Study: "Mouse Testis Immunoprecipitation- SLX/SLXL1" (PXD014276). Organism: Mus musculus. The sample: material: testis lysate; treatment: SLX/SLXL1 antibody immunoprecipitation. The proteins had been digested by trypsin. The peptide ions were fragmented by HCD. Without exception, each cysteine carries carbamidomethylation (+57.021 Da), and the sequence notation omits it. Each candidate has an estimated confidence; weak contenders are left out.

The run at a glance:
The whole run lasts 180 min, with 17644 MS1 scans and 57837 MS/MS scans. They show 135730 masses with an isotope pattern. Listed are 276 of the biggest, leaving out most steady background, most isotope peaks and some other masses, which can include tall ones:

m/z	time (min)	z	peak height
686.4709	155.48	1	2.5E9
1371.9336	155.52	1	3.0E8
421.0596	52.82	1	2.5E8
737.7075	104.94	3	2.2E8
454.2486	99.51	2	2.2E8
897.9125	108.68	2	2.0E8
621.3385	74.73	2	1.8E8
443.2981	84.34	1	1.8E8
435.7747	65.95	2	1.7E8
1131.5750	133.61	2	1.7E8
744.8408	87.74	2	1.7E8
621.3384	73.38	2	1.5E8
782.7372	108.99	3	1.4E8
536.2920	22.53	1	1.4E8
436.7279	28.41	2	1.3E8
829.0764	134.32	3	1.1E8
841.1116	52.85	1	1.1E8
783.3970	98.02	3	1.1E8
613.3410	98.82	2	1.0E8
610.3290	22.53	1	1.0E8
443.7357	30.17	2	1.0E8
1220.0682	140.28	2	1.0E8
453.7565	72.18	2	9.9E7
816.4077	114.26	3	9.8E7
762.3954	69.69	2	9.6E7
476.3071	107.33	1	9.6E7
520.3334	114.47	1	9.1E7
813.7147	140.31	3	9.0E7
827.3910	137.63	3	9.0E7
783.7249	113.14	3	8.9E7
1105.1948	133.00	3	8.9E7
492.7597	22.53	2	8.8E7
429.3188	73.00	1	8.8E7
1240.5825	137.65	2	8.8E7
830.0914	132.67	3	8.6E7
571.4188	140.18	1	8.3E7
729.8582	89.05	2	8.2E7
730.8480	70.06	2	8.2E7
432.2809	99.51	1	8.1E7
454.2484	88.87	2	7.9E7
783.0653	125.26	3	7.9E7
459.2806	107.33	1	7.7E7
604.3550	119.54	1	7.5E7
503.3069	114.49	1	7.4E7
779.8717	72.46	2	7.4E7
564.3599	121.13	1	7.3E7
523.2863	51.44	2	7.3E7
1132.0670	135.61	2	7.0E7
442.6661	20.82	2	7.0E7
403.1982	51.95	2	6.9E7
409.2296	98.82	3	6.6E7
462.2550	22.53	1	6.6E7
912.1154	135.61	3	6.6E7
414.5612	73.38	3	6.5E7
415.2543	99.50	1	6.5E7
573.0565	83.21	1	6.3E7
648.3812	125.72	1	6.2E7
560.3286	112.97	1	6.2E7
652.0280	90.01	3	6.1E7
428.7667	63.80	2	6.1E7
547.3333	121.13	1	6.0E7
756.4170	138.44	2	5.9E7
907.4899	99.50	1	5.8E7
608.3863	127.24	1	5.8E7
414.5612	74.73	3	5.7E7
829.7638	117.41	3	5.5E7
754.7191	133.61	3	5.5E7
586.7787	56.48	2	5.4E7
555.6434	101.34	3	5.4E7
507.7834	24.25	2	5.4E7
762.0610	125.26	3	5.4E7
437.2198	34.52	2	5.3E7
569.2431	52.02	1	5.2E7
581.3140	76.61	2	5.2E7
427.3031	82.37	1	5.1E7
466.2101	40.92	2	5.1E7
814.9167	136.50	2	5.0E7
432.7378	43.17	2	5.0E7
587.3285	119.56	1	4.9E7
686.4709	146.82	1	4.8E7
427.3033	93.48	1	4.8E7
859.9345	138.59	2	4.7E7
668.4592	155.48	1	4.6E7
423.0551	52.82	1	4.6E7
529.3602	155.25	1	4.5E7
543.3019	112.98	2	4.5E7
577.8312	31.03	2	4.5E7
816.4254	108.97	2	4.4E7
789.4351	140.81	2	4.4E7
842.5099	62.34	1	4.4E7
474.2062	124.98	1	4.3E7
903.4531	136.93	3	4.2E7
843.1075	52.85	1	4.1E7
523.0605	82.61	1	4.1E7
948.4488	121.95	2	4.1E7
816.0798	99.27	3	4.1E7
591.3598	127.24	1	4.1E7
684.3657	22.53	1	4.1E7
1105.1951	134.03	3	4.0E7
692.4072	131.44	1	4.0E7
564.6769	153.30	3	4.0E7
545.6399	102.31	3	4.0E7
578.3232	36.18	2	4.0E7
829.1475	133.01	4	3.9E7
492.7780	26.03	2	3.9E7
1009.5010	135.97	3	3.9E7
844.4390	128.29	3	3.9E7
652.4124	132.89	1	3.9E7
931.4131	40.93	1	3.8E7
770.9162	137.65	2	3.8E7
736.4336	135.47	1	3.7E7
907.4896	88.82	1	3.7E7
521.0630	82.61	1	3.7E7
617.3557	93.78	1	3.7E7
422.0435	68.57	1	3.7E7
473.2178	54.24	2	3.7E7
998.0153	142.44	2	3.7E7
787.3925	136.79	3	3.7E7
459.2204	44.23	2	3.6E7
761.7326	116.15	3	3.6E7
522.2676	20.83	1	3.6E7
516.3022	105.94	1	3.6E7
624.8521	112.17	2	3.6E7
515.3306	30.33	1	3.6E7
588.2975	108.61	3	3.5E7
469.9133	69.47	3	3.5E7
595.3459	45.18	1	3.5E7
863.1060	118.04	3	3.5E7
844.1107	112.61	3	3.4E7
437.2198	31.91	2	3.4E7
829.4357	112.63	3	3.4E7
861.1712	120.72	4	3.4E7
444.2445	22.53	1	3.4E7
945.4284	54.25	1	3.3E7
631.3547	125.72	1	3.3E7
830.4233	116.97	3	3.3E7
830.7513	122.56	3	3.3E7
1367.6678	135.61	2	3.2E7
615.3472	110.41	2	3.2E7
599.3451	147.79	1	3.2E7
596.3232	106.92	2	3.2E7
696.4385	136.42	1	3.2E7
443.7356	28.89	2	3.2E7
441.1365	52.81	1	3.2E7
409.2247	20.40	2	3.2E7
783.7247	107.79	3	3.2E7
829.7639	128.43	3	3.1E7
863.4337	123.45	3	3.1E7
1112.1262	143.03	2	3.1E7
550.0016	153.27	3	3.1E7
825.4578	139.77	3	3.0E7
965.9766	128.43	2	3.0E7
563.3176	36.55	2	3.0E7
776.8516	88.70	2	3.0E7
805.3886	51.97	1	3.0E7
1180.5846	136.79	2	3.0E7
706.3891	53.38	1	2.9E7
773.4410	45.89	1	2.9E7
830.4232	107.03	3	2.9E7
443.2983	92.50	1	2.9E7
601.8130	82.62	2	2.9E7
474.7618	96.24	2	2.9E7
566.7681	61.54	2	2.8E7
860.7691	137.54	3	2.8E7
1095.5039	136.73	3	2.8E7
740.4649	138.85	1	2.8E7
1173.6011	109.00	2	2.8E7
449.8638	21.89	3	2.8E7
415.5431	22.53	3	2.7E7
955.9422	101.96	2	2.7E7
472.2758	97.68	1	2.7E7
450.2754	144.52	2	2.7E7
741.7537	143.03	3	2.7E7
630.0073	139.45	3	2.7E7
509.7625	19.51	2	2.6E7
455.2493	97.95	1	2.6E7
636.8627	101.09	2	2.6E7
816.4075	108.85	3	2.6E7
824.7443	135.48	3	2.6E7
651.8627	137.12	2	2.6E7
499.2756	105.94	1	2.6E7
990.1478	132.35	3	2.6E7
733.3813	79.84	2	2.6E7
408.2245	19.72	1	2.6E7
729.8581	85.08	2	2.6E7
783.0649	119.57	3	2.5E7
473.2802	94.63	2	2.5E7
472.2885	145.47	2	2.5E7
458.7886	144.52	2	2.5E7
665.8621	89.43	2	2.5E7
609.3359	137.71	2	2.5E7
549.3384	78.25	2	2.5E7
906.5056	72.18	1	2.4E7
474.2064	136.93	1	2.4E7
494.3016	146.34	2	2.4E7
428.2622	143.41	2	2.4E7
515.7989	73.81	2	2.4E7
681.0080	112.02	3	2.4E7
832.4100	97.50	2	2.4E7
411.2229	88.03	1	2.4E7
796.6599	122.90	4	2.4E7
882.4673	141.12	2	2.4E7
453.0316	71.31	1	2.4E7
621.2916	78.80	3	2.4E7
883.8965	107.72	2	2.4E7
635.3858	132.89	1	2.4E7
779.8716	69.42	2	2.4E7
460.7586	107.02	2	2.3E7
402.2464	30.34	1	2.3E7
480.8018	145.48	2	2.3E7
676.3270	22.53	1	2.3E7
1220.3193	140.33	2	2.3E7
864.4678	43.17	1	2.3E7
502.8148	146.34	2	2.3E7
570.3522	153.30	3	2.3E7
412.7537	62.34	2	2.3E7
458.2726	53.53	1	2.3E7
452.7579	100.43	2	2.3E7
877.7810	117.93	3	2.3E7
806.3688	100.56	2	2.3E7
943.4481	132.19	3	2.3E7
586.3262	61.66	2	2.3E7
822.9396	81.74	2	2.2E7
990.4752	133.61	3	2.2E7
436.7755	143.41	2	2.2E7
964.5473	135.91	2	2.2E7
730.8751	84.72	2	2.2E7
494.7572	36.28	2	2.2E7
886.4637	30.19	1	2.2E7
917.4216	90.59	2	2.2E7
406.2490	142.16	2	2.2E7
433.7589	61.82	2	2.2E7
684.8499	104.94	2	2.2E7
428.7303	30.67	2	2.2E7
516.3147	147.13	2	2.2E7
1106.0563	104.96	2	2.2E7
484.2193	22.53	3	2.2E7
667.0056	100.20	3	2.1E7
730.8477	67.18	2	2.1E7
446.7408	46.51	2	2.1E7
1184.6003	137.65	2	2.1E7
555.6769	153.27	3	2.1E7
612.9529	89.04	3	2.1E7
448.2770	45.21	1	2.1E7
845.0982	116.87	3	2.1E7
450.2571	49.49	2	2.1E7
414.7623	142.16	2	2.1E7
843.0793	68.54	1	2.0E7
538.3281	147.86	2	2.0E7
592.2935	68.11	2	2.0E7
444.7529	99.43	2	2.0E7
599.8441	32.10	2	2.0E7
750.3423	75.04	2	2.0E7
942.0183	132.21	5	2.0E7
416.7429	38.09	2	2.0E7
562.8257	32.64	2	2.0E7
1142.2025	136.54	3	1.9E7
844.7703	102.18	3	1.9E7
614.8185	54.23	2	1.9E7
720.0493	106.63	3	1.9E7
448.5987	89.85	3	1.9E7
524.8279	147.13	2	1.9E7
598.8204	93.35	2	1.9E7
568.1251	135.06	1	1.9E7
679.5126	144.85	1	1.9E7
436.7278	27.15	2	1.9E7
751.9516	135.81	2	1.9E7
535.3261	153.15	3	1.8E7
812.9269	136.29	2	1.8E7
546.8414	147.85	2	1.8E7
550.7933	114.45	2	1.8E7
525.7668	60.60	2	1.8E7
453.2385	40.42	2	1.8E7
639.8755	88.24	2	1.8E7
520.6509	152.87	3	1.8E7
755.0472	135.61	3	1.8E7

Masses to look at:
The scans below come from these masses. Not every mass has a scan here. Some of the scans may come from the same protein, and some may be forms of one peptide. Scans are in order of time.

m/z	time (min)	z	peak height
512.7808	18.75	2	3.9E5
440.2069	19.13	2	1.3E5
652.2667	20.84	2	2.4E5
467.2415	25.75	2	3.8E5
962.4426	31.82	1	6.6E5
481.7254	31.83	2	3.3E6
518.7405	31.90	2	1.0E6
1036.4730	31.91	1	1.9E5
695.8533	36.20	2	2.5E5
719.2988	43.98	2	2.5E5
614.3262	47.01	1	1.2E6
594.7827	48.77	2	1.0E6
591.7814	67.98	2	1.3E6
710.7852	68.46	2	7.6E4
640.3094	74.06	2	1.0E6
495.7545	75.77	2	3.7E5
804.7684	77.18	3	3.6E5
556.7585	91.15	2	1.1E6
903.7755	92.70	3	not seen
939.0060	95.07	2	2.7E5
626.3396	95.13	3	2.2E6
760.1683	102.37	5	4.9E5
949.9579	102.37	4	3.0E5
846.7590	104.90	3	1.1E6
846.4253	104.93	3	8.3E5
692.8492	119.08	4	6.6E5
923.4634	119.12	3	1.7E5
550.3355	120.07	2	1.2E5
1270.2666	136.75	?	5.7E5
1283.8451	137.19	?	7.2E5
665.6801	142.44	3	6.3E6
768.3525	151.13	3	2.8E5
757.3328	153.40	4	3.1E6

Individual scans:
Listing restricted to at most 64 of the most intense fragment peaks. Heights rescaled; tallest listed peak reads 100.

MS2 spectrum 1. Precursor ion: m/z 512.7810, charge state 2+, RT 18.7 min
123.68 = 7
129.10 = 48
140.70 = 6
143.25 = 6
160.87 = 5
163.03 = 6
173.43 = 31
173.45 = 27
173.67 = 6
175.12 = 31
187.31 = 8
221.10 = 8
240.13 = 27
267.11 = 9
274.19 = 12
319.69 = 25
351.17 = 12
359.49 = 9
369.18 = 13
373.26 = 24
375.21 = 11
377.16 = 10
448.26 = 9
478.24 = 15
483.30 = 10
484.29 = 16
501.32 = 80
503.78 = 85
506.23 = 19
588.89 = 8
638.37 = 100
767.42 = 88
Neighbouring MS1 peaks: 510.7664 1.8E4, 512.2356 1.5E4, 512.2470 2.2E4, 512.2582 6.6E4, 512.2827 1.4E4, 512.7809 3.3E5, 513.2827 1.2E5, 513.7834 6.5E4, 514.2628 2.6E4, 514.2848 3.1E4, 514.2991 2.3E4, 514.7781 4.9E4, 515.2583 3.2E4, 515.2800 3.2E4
Peptide: EKEHQVVR (0.99)
Source protein: Pinin (Pnn, O35691)
Peak identities:
175.12 → y1
240.13 → b2-H2O
267.11 → int(EH)
274.19 → y2
319.69 → y5²⁺
369.18 → b3-H2O
373.26 → y3
375.21 → y6-H2O²⁺
448.26 → y7²⁺
483.30 → y4-H2O
484.29 → y4-NH3
501.32 → y4
503.78 → precursor-H2O²⁺
506.23 → b4-H2O
638.37 → y5
767.42 → y6

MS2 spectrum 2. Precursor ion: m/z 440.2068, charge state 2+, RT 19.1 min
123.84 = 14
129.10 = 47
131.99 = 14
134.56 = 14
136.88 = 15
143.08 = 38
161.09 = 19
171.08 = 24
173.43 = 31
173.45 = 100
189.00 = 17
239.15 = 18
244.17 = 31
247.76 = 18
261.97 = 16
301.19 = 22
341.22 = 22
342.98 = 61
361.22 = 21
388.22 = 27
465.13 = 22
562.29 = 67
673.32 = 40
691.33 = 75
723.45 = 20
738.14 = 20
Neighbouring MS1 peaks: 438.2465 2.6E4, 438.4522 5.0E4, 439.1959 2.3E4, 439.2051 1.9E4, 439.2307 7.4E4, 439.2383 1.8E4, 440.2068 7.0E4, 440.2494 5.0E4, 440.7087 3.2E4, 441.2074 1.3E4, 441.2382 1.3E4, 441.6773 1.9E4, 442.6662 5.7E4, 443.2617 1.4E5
Peptide: STESSSGPK (0.99)
Source protein: Ataxin-2 (Atxn2, O70305)
Peak identities:
129.10 → y1-H2O
161.09 → a2
171.08 → b2-H2O
244.17 → y2
301.19 → y3
388.22 → y4
562.29 → y6
673.32 → y7-H2O
691.33 → y7

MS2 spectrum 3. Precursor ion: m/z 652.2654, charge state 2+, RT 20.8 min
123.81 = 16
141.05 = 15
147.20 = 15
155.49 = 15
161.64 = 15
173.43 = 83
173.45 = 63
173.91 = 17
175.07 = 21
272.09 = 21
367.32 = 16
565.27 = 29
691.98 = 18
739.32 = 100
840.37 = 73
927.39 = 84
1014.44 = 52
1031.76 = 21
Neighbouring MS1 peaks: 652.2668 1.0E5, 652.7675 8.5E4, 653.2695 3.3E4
Peptide: DSSSSTSSSSESR (0.90)
Source protein: Pinin (Pnn, O35691)
Peak identities:
175.07 → a2
272.09 → b3-H2O
565.27 → y5
739.32 → y7
840.37 → y8
927.39 → y9
1014.44 → y10

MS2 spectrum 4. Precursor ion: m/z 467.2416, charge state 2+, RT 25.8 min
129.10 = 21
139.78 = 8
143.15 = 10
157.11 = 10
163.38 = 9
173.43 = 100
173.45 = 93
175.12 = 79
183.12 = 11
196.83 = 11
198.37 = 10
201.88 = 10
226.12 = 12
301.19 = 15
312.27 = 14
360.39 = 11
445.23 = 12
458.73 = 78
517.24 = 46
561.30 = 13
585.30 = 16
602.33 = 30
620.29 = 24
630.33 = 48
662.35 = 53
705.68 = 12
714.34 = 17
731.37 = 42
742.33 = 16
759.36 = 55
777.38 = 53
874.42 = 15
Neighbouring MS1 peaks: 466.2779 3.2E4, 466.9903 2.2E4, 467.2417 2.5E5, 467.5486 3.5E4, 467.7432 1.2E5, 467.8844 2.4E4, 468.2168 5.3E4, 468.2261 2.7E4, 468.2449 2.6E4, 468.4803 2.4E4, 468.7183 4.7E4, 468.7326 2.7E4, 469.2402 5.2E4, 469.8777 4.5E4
Peptide: RDTSGLER (0.99)
Source protein: Pinin (Pnn, O35691)
Peak identities:
157.11 → y1-H2O
175.12 → y1
458.73 → precursor-NH3²⁺
517.24 → b5
561.30 → y5
602.33 → a6
630.33 → b6
662.35 → y6
742.33 → b7-NH3
759.36 → b7
777.38 → y7

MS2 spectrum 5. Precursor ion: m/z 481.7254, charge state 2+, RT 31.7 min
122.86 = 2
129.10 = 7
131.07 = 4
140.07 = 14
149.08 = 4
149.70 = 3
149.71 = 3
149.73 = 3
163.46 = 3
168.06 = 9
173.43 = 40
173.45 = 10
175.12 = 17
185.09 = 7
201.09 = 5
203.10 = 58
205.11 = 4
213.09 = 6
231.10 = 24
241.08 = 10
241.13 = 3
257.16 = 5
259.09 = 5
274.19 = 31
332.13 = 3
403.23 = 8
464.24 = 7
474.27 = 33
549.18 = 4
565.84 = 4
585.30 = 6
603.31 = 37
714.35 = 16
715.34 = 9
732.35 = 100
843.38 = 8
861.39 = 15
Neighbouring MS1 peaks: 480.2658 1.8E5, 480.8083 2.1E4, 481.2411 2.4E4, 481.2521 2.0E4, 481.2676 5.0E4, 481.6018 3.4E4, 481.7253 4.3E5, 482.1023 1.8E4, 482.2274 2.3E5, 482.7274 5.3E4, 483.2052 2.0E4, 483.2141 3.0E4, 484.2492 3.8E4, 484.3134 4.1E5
Peptide: TEEEAEVR (0.99)
Source protein: Pinin (Pnn, O35691)
Peak identities:
175.12 → y1
201.09 → int(EA)
203.10 → a2
213.09 → b2-H2O
231.10 → b2
241.08 → int(EE-H2O)
257.16 → y2-NH3
259.09 → int(EE)
274.19 → y2
403.23 → y3
474.27 → y4
585.30 → y5-H2O
603.31 → y5
714.35 → y6-H2O
732.35 → y6
843.38 → y7-H2O
861.39 → y7

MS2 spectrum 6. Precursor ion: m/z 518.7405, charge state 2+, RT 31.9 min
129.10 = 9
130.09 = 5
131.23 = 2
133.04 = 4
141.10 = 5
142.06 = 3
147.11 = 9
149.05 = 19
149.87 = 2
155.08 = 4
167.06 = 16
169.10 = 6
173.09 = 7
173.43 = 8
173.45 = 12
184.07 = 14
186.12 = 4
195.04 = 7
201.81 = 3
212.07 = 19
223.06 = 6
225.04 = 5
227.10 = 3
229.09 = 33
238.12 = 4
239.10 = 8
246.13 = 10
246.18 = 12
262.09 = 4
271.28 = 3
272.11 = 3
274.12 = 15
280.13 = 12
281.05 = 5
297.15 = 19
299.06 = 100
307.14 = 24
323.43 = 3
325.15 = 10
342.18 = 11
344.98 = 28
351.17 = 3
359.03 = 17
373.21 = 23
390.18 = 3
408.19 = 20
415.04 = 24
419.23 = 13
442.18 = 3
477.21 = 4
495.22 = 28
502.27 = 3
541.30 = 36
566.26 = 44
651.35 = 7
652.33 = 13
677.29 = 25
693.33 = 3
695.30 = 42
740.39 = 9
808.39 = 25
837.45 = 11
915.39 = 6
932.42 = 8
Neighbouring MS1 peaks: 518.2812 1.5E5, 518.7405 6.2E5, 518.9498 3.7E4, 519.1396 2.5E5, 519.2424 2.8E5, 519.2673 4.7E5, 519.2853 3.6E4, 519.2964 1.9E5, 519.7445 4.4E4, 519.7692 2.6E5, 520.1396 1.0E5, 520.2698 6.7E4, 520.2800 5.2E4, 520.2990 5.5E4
Peptide: NNLEASTCK (0.99)
Source protein: Tudor domain-containing protein 1 (Tdrd1, Q99MV1)
Peak identities:
129.10 → y1-H2O
130.09 → y1-NH3
133.04 → imm. C(cam)
147.11 → y1
212.07 → b2-NH3
229.09 → b2
307.14 → y2
325.15 → b3-NH3
342.18 → b3
390.18 → y3-H2O
408.19 → y3
477.21 → y4-H2O
495.22 → y4
566.26 → y5
677.29 → y6-H2O
695.30 → y6
808.39 → y7
Apparently also in the isolation window: EAPAQPAPEK/2 at m/z 519.27, with y3 373.21, y5 541.30, y7 740.39, y8 837.45

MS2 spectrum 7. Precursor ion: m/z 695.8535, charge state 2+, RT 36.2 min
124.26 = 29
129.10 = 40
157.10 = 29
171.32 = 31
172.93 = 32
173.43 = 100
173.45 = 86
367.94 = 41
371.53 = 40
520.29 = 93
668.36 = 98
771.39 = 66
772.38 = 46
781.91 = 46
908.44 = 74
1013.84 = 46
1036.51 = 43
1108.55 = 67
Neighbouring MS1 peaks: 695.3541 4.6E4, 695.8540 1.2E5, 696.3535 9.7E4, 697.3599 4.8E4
Peptide: SPVAQHNHPTFR (0.90)
Source protein: Tudor domain-containing protein 1 (Tdrd1, Q99MV1)
Peak identities:
157.10 → a2
520.29 → y4
771.39 → y6
908.44 → y7
1036.51 → y8

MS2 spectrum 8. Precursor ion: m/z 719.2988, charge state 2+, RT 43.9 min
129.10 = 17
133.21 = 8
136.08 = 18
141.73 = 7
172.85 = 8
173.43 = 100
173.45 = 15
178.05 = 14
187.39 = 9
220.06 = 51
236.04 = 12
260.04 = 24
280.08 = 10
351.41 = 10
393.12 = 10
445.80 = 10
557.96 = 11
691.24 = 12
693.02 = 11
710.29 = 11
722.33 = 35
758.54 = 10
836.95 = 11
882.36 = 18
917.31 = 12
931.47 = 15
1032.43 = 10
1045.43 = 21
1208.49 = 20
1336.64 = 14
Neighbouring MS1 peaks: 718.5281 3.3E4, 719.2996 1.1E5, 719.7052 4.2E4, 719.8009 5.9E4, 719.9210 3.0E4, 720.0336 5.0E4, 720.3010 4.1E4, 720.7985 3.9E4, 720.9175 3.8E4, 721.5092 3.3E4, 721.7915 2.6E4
Peptide: QTYYCSTACQR (0.90)
Source protein: Tudor domain-containing protein 1 (Tdrd1, Q99MV1)
Peak identities:
136.08 → imm. Y
710.29 → precursor-H2O²⁺
722.33 → y6
882.36 → y7
1045.43 → y8
1208.49 → y9

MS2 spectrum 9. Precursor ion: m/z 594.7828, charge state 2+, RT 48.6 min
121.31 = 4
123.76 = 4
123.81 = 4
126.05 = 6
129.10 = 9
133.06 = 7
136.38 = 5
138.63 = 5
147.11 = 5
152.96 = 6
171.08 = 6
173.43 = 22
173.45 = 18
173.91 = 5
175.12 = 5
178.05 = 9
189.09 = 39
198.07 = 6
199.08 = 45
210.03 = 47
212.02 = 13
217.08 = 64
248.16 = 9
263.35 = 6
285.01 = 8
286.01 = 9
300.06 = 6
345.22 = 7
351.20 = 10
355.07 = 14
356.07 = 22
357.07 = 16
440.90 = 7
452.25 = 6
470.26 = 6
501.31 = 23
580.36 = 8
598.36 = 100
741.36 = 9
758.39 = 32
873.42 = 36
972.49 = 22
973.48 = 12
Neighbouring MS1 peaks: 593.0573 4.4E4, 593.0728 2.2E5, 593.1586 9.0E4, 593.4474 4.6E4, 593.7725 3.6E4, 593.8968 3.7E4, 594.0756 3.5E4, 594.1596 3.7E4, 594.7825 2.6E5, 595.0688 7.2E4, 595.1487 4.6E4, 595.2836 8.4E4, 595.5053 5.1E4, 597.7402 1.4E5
Peptide: SEVDCPPGVTK (0.99)
Source protein: Tudor domain-containing protein 1 (Tdrd1, Q99MV1)
Peak identities:
129.10 → y1-H2O
147.11 → y1
189.09 → a2
217.08 → b2
248.16 → y2
351.20 → int(PPGV)
452.25 → int(PPGVT)
501.31 → y5
580.36 → y6-H2O
598.36 → y6
741.36 → y7-NH3
758.39 → y7
873.42 → y8
972.49 → y9

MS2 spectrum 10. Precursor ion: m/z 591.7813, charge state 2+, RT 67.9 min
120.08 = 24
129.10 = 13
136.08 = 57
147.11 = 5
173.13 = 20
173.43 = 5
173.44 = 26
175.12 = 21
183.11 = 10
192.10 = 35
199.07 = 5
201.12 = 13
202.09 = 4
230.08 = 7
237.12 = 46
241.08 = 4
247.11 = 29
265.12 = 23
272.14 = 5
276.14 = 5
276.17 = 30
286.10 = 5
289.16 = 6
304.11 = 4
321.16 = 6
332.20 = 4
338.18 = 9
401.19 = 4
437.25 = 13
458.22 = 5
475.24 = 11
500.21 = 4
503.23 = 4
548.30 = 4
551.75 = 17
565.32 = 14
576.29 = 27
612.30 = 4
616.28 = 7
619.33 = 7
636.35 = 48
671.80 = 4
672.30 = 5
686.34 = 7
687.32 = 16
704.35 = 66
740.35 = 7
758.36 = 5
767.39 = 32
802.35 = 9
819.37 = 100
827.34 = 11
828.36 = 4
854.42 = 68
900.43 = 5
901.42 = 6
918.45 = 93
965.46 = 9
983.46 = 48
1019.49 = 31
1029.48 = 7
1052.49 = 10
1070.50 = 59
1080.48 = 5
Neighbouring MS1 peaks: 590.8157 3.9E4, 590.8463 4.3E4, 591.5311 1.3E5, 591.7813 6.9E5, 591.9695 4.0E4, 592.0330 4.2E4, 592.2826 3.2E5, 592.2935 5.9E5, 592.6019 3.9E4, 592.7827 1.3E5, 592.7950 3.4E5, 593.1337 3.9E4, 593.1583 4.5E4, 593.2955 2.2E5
Peptide: YTVDQTWNR (0.99)
Source protein: Tudor domain-containing protein 1 (Tdrd1, Q99MV1)
Peak identities:
136.08 → imm. Y
175.12 → y1
237.12 → a2
247.11 → b2-H2O
265.12 → b2
272.14 → y2-NH3
289.16 → y2
401.19 → y6-H2O²⁺
458.22 → y3-NH3
475.24 → y3
576.29 → y4
686.34 → y5-H2O
687.32 → y5-NH3
704.35 → y5
802.35 → y6-NH3
819.37 → y6
900.43 → y7-H2O
901.42 → y7-NH3
918.45 → y7
1019.49 → y8
Apparently also in the isolation window: LSESMAQVYR/2 at m/z 592.29, with b2 201.12, y2 338.18, y3 437.25, y5 636.35, y6 767.39, y7 854.42, y8 983.46, y9 1070.50

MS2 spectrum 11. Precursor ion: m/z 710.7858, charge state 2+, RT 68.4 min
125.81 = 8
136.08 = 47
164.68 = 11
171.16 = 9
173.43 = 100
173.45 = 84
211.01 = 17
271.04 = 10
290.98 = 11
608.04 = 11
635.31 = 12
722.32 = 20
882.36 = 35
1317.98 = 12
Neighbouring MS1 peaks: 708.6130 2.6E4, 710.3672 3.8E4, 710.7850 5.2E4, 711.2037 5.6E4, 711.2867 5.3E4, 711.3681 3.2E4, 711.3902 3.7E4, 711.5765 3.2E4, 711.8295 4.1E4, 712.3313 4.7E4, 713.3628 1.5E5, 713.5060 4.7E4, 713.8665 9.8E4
Peptide: (pyro)-QTYYCSTACQR (0.60)
Source protein: Tudor domain-containing protein 1 (Tdrd1, Q99MV1), if the peptide is right
Peak identities:
136.08 → imm. Y
722.32 → y6
882.36 → y7

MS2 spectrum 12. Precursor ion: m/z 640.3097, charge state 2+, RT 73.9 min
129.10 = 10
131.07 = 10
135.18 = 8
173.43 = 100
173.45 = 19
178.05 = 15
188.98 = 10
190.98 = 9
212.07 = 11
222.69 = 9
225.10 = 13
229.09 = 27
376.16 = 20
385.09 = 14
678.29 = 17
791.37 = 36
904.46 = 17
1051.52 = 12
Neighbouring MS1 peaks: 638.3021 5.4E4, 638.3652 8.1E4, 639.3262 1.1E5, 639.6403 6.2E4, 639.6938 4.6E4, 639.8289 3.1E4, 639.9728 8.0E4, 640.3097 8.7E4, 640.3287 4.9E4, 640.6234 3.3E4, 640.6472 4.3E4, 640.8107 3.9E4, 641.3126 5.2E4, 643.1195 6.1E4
Peptide: NNFLLCEQNK (0.90)
Source protein: Tudor domain-containing protein 1 (Tdrd1, Q99MV1)
Peak identities:
129.10 → y1-H2O
212.07 → b2-NH3
229.09 → b2
376.16 → b3
678.29 → y5
791.37 → y6
904.46 → y7
1051.52 → y8

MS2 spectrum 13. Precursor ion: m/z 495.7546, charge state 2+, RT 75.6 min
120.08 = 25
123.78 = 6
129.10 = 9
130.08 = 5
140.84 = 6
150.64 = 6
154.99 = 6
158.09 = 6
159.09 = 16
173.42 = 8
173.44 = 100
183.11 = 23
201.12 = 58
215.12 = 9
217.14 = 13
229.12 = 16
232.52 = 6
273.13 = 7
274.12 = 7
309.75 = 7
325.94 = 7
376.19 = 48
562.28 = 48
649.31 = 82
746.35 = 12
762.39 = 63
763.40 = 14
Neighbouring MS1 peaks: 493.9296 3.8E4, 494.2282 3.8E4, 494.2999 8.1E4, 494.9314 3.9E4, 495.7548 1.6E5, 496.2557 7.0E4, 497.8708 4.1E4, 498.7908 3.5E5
Peptide: EVLSWGSGR (0.99)
Source protein: Ataxin-2 (Atxn2, O70305)
Peak identities:
158.09 → y1-NH3
159.09 → imm. W
201.12 → a2
215.12 → y2-NH3
229.12 → b2
273.13 → y5-NH3²⁺
274.12 → int(SW)
376.19 → y4
562.28 → y5
649.31 → y6
762.39 → y7

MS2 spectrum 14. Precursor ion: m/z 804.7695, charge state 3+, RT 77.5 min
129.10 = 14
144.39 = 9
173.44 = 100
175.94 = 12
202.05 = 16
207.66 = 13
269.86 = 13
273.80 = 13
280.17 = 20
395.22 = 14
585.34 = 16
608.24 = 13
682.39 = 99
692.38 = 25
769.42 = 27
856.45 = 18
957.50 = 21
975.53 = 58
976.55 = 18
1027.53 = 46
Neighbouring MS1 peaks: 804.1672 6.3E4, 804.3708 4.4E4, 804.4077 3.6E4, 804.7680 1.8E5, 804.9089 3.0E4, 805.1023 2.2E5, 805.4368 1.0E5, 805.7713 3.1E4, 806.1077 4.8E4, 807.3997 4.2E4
Peptide: KPPPTGNPVSPLSLGNSSPPNQVK (0.90)
Source protein: Tudor domain-containing protein 1 (Tdrd1, Q99MV1)
Peak identities:
129.10 → y1-H2O
395.22 → b8²⁺
585.34 → y5
682.39 → y6
692.38 → b7
769.42 → y7
856.45 → y8
957.50 → b10-H2O
975.53 → b10
1027.53 → y10

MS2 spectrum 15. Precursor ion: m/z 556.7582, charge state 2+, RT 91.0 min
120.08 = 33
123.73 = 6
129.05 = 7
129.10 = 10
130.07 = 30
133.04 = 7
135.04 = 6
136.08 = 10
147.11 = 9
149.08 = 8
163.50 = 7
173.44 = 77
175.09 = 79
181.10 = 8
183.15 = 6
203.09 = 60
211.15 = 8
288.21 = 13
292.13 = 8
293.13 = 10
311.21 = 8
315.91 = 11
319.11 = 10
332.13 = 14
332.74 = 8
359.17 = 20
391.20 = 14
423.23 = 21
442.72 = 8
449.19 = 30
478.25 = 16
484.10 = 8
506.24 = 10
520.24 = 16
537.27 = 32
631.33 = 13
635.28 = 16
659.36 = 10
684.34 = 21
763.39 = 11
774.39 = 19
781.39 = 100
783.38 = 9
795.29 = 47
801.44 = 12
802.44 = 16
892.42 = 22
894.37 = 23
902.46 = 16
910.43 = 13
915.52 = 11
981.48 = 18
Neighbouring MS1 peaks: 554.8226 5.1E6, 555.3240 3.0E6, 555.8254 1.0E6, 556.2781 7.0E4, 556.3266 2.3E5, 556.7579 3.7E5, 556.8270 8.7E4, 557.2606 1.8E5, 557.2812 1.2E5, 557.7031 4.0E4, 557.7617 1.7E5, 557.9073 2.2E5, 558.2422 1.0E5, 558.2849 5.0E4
Peptide: MAEPFNFEK (0.99)
Source protein: Tudor domain-containing protein 1 (Tdrd1, Q99MV1)
Peak identities:
120.08 → imm. F
129.10 → y1-H2O
147.11 → y1
175.09 → a2
203.09 → b2
332.13 → b3
359.17 → int(PFN)
391.20 → y6²⁺
423.23 → y3
506.24 → int(PFNF)
520.24 → y4-NH3
537.27 → y4
635.28 → int(PFNFE)
684.34 → y5
763.39 → y6-H2O
781.39 → y6
892.42 → y7-H2O
910.43 → y7
981.48 → y8

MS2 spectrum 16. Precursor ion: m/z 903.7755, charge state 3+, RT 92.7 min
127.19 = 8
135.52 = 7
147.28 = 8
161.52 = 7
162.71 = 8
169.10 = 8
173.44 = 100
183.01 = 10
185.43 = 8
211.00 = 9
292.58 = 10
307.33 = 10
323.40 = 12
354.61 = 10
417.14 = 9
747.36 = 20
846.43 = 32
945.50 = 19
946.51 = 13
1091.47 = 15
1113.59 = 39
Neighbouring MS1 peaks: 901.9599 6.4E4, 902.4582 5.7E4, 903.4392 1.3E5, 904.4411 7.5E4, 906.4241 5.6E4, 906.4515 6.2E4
Peptide: QYLASQEDSSVVSSNPAVVNGEVGGSK isolated at M+1 (0.60)
Source protein: Tudor domain-containing protein 1 (Tdrd1, Q99MV1), if the peptide is right
Peak identities:
747.36 → y8
846.43 → y9
945.50 → y10
1091.47 → b10-H2O
1113.59 → y12

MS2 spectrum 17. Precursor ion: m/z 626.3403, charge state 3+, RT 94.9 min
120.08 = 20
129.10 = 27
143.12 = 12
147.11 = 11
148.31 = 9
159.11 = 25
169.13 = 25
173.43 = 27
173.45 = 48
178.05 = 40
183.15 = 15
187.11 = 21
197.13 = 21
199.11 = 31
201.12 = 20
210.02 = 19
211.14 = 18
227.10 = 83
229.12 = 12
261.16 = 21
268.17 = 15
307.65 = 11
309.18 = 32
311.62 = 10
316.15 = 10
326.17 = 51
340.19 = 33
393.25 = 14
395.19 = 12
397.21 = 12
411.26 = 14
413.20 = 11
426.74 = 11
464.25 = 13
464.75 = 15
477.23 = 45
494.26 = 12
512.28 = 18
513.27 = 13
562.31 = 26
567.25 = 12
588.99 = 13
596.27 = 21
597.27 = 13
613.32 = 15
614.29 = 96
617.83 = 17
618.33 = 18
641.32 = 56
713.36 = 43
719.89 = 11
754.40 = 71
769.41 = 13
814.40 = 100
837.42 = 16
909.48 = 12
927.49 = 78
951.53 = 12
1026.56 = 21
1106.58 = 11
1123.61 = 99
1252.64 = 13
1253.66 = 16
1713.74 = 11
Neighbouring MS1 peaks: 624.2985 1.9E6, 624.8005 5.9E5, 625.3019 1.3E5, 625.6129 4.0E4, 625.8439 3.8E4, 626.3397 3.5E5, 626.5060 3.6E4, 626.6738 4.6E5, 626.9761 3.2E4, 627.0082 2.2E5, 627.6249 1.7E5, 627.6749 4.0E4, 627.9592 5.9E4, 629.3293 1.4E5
Peptide: LPEVSVEPVLTVHSENK (0.99)
Source protein: Pinin (Pnn, O35691)
Peak identities:
129.10 → y1-H2O
147.11 → y1
159.11 → int(VS-CO)
169.13 → int(PV-CO)
183.15 → a2
187.11 → int(VS)
197.13 → int(PV)
199.11 → int(PE-CO)
201.12 → int(TV)
211.14 → b2
227.10 → int(PE)
229.12 → int(EV)
261.16 → y2
307.65 → y5²⁺
316.15 → int(EVS)
326.17 → int(PEV)
340.19 → b3
411.26 → int(PVLT)
413.20 → int(PEVS)
464.25 → y8²⁺
464.75 → y8²⁺ 13C
477.23 → y4
562.31 → y10²⁺
596.27 → y5-H2O
597.27 → y5-NH3
614.29 → y5
617.83 → y11-H2O²⁺
618.33 → y11-H2O²⁺ 13C
641.32 → int(PEVSVE)
713.36 → y6
719.89 → y13²⁺
754.40 → b7
769.41 → y14²⁺
814.40 → y7
909.48 → y8-H2O
927.49 → y8
1026.56 → y9
1106.58 → y10-NH3
1123.61 → y10

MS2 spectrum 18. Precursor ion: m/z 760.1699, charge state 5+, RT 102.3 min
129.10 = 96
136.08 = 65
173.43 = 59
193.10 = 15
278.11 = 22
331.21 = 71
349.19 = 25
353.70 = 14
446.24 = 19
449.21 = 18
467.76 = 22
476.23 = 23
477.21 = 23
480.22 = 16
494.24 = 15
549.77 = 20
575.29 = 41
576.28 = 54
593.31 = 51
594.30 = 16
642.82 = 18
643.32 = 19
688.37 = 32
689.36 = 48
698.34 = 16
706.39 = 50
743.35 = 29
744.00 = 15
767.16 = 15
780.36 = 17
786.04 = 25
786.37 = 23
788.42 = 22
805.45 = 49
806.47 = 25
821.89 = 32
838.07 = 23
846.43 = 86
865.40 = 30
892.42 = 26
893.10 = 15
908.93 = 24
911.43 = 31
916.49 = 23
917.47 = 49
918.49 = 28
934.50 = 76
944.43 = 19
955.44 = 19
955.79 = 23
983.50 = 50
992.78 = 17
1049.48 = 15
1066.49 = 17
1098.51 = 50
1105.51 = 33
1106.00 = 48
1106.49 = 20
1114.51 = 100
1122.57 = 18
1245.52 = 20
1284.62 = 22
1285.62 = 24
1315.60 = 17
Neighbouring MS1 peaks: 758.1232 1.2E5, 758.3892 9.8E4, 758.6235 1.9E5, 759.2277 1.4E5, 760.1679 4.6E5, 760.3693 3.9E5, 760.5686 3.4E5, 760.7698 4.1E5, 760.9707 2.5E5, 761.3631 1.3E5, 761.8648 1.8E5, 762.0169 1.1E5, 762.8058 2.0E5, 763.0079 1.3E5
Peptide: QLDHVLVEMGYGVKPGEQSSTEQSVDHSALEDVGR (0.99)
Source protein: Tudor domain-containing protein 1 (Tdrd1, Q99MV1)
Peak identities:
136.08 → imm. Y
278.11 → int(GYG)
331.21 → y3
353.70 → b6²⁺
446.24 → y4
467.76 → b8²⁺
476.23 → b4-H2O
477.21 → b4-NH3
494.24 → b4
549.77 → y10²⁺
575.29 → y5
576.28 → b5-NH3
593.31 → b5
642.82 → y12²⁺
643.32 → b11²⁺
688.37 → y6
689.36 → b6-NH3
698.34 → y13-NH3²⁺
706.39 → b6
743.35 → y21³⁺
786.04 → y22³⁺
788.42 → b7-NH3
805.45 → b7
821.89 → y15²⁺
838.07 → y24³⁺
846.43 → y8
865.40 → y16²⁺
892.42 → y25³⁺
908.93 → y17²⁺
911.43 → y26³⁺
916.49 → b8-H2O
917.47 → b8-NH3
934.50 → b8
983.50 → y9
1098.51 → y10
1105.51 → y21-H2O²⁺
1106.00 → y21-NH3²⁺
1114.51 → y21²⁺
1122.57 → b10
1284.62 → y12
1285.62 → b11

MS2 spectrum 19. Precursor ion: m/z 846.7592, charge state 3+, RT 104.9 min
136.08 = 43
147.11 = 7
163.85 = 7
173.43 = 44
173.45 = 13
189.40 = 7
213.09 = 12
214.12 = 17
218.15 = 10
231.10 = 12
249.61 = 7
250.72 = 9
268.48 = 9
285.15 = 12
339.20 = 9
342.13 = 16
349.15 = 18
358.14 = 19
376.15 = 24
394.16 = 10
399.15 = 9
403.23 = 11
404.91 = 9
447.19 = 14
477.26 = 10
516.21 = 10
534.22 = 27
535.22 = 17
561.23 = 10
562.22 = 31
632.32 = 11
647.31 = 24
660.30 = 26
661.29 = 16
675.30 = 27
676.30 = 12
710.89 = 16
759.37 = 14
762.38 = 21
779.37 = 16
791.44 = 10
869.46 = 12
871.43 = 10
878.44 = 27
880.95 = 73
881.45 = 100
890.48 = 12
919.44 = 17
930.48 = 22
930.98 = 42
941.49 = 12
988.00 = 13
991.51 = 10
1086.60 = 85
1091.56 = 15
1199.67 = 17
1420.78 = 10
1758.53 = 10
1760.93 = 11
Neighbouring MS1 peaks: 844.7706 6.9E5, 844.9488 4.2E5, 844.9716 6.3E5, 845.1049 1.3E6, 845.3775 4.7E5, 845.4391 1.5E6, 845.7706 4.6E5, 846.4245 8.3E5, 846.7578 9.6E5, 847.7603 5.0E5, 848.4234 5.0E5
Peptide: ETYANVVPEDGYLPVKGEVCVAK isolated at M+1 (0.99)
Source protein: Tudor domain-containing protein 1 (Tdrd1, Q99MV1)
Peak identities:
136.08 → imm. Y
147.11 → y1
213.09 → b2-H2O
214.12 → int(NV)
218.15 → y2
231.10 → b2
285.15 → int(ANV)
342.13 → int(PED)
349.15 → int(YAN)
376.15 → b3-H2O
394.16 → b3
399.15 → int(PEDG)
447.19 → b4-H2O
477.26 → y4
561.23 → b5-H2O
562.22 → b5-NH3
660.30 → b6-H2O
661.29 → b6-NH3
759.37 → b7-H2O
762.38 → y7
880.95 → y16²⁺
881.45 → y16²⁺ 13C
890.48 → y8
930.48 → y17²⁺
930.98 → y17²⁺ 13C
1086.60 → y10
1199.67 → y11

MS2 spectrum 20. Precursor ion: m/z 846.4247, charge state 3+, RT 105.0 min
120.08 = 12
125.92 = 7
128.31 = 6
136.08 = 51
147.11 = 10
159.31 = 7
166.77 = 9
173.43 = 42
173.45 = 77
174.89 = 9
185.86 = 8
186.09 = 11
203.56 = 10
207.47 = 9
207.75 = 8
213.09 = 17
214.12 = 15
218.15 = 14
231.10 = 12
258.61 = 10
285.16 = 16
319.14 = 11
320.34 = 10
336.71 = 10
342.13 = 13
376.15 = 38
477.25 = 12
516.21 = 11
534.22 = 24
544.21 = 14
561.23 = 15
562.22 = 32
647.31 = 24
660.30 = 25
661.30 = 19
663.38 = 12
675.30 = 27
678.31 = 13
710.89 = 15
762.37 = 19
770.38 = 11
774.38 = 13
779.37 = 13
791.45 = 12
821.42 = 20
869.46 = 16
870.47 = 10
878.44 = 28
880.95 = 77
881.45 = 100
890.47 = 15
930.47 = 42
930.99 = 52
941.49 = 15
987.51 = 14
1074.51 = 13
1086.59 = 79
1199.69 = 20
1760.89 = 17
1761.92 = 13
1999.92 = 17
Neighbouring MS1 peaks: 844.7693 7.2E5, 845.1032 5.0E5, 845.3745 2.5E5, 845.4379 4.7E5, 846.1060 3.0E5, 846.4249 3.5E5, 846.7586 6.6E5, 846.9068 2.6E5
Peptide: ETYANVVPEDGYLPVKGEVCVAK (0.90)
Source protein: Tudor domain-containing protein 1 (Tdrd1, Q99MV1)
Peak identities:
136.08 → imm. Y
147.11 → y1
213.09 → b2-H2O
218.15 → y2
231.10 → b2
285.16 → int(ANV)
342.13 → int(PED)
376.15 → b3-H2O
477.25 → y4
561.23 → b5-H2O
562.22 → b5-NH3
660.30 → b6-H2O
675.30 → int(PEDGYL)
678.31 → b6
762.37 → y7
880.95 → y16²⁺
881.45 → y16²⁺ 13C
890.47 → y8
930.47 → y17²⁺
1086.59 → y10
1199.69 → y11
1760.89 → y16

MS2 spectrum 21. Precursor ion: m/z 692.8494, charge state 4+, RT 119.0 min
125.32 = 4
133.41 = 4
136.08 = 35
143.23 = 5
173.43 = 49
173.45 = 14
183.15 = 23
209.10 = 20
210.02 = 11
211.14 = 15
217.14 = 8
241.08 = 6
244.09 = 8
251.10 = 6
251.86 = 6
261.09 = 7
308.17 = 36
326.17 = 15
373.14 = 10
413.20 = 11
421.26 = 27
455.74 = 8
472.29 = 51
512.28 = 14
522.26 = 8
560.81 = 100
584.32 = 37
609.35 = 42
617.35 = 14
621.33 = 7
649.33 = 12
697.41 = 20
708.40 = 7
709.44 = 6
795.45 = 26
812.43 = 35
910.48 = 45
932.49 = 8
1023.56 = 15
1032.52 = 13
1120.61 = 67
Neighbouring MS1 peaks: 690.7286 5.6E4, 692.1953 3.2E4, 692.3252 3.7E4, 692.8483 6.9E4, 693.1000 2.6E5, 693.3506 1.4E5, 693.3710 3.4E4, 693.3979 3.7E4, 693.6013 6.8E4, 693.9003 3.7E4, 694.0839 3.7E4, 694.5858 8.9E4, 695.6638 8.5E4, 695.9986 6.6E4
Peptide: AHVLYIDYGNEEMIPIDSVHPLSR (0.99)
Source protein: Tudor domain-containing protein 1 (Tdrd1, Q99MV1)
Peak identities:
136.08 → imm. Y
183.15 → int(IP-CO)
209.10 → b2
211.14 → int(IP)
244.09 → int(NE)
261.09 → int(EM)
308.17 → b3
326.17 → int(PID)
373.14 → int(NEE)
413.20 → int(PIDS)
421.26 → b4
455.74 → y8²⁺
472.29 → y4
512.28 → y9²⁺
560.81 → y10²⁺
584.32 → b5
609.35 → y5
617.35 → y11²⁺
649.33 → int(PIDSVH)
697.41 → b6
795.45 → y7
812.43 → b7
910.48 → y8
1023.56 → y9
1032.52 → b9
1120.61 → y10

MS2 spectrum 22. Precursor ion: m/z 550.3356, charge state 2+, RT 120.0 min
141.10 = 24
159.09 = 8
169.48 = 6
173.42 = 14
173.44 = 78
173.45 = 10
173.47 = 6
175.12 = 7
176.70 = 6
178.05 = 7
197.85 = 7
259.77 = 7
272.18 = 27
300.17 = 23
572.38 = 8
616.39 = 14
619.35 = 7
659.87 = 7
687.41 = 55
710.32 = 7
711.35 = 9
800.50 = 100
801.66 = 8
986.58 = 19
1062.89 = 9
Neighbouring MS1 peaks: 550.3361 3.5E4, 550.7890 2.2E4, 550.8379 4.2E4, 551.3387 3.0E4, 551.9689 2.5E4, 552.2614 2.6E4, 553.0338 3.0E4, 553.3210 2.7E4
Peptide: IWIASQLLR (0.99)
Source protein: TRAF-type zinc finger domain-containing protein 1 (Trafd1, Q3UDK1)
Peak identities:
159.09 → imm. W
175.12 → y1
272.18 → a2
300.17 → b2
687.41 → y6
800.50 → y7
986.58 → y8

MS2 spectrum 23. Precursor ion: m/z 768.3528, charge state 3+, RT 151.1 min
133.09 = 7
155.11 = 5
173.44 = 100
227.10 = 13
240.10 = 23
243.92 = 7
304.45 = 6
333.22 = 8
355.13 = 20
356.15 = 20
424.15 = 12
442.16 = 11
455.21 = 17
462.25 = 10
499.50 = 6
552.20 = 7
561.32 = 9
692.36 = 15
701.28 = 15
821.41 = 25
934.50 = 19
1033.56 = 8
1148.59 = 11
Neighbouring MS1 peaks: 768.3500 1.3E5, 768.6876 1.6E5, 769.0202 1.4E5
Peptide: (pyro)-QQDSQPEEVMDVLEMVESVK (0.99)
Source protein: Pinin (Pnn, O35691)
Peak identities:
227.10 → int(PE)
240.10 → b2
333.22 → y3
355.13 → b3
356.15 → int(PEE)
424.15 → b4-H2O
442.16 → b4
455.21 → int(PEEV)
462.25 → y4
552.20 → b5-H2O
561.32 → y5
692.36 → y6
701.28 → int(PEEVMD)
821.41 → y7
934.50 → y8
1033.56 → y9
1148.59 → y10

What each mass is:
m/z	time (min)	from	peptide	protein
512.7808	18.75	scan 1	EKEHQVVR	Pnn
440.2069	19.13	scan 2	STESSSGPK	Atxn2
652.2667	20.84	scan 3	DSSSSTSSSSESR	Pnn
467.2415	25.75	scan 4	RDTSGLER	Pnn
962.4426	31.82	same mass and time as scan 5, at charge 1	TEEEAEVR	Pnn
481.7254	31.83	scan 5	TEEEAEVR	Pnn
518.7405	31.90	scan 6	NNLEASTCK	Tdrd1
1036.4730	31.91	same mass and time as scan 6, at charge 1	NNLEASTCK	Tdrd1
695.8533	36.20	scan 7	SPVAQHNHPTFR	Tdrd1
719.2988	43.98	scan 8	QTYYCSTACQR	Tdrd1
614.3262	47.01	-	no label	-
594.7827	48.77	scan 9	SEVDCPPGVTK	Tdrd1
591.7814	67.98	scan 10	YTVDQTWNR	Tdrd1
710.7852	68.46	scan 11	(pyro)-QTYYCSTACQR (uncertain)	Tdrd1, if the peptide is right
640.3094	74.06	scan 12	NNFLLCEQNK	Tdrd1
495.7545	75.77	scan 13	EVLSWGSGR	Atxn2
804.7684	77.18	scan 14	KPPPTGNPVSPLSLGNSSPPNQVK	Tdrd1
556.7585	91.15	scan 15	MAEPFNFEK	Tdrd1
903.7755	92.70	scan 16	QYLASQEDSSVVSSNPAVVNGEVGGSK isolated at M+1 (uncertain)	Tdrd1, if the peptide is right
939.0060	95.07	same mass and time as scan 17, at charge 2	LPEVSVEPVLTVHSENK	Pnn
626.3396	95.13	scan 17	LPEVSVEPVLTVHSENK	Pnn
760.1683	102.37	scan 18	QLDHVLVEMGYGVKPGEQSSTEQSVDHSALEDVGR	Tdrd1
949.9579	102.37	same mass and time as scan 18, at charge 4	QLDHVLVEMGYGVKPGEQSSTEQSVDHSALEDVGR	Tdrd1
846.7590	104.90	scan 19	ETYANVVPEDGYLPVKGEVCVAK isolated at M+1	Tdrd1
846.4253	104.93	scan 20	ETYANVVPEDGYLPVKGEVCVAK	Tdrd1
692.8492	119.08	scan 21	AHVLYIDYGNEEMIPIDSVHPLSR	Tdrd1
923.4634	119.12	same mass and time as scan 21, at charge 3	AHVLYIDYGNEEMIPIDSVHPLSR	Tdrd1
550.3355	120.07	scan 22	IWIASQLLR	Trafd1
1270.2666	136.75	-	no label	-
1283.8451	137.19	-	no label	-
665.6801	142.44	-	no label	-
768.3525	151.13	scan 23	(pyro)-QQDSQPEEVMDVLEMVESVK	Pnn
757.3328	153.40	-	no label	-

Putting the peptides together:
- Scans 1, 3, 4, 5, 17 and 23: 6 peptides of Pinin (Pnn, O35691). These scans cover residues 291-298, 365-372, 377-396, 545-561, 628-640 and 663-670 of its 725 residues.
- Scans 2 and 13: 2 peptides of Ataxin-2 (Atxn2, O70305). These scans cover residues 282-290 and 471-479 of its 1285 residues.
- Scans 6, 7, 8, 9, 10, 12, 14, 15, 18, 19, 20 and 21: 11 peptides of Tudor domain-containing protein 1 (Tdrd1, Q99MV1). These scans cover residues 5-22, 35-46, 57-66, 97-120, 179-189, 225-235, 295-326, 339-362 and 430-464 of its 1172 residues. Scans 11 and 16 may belong here too.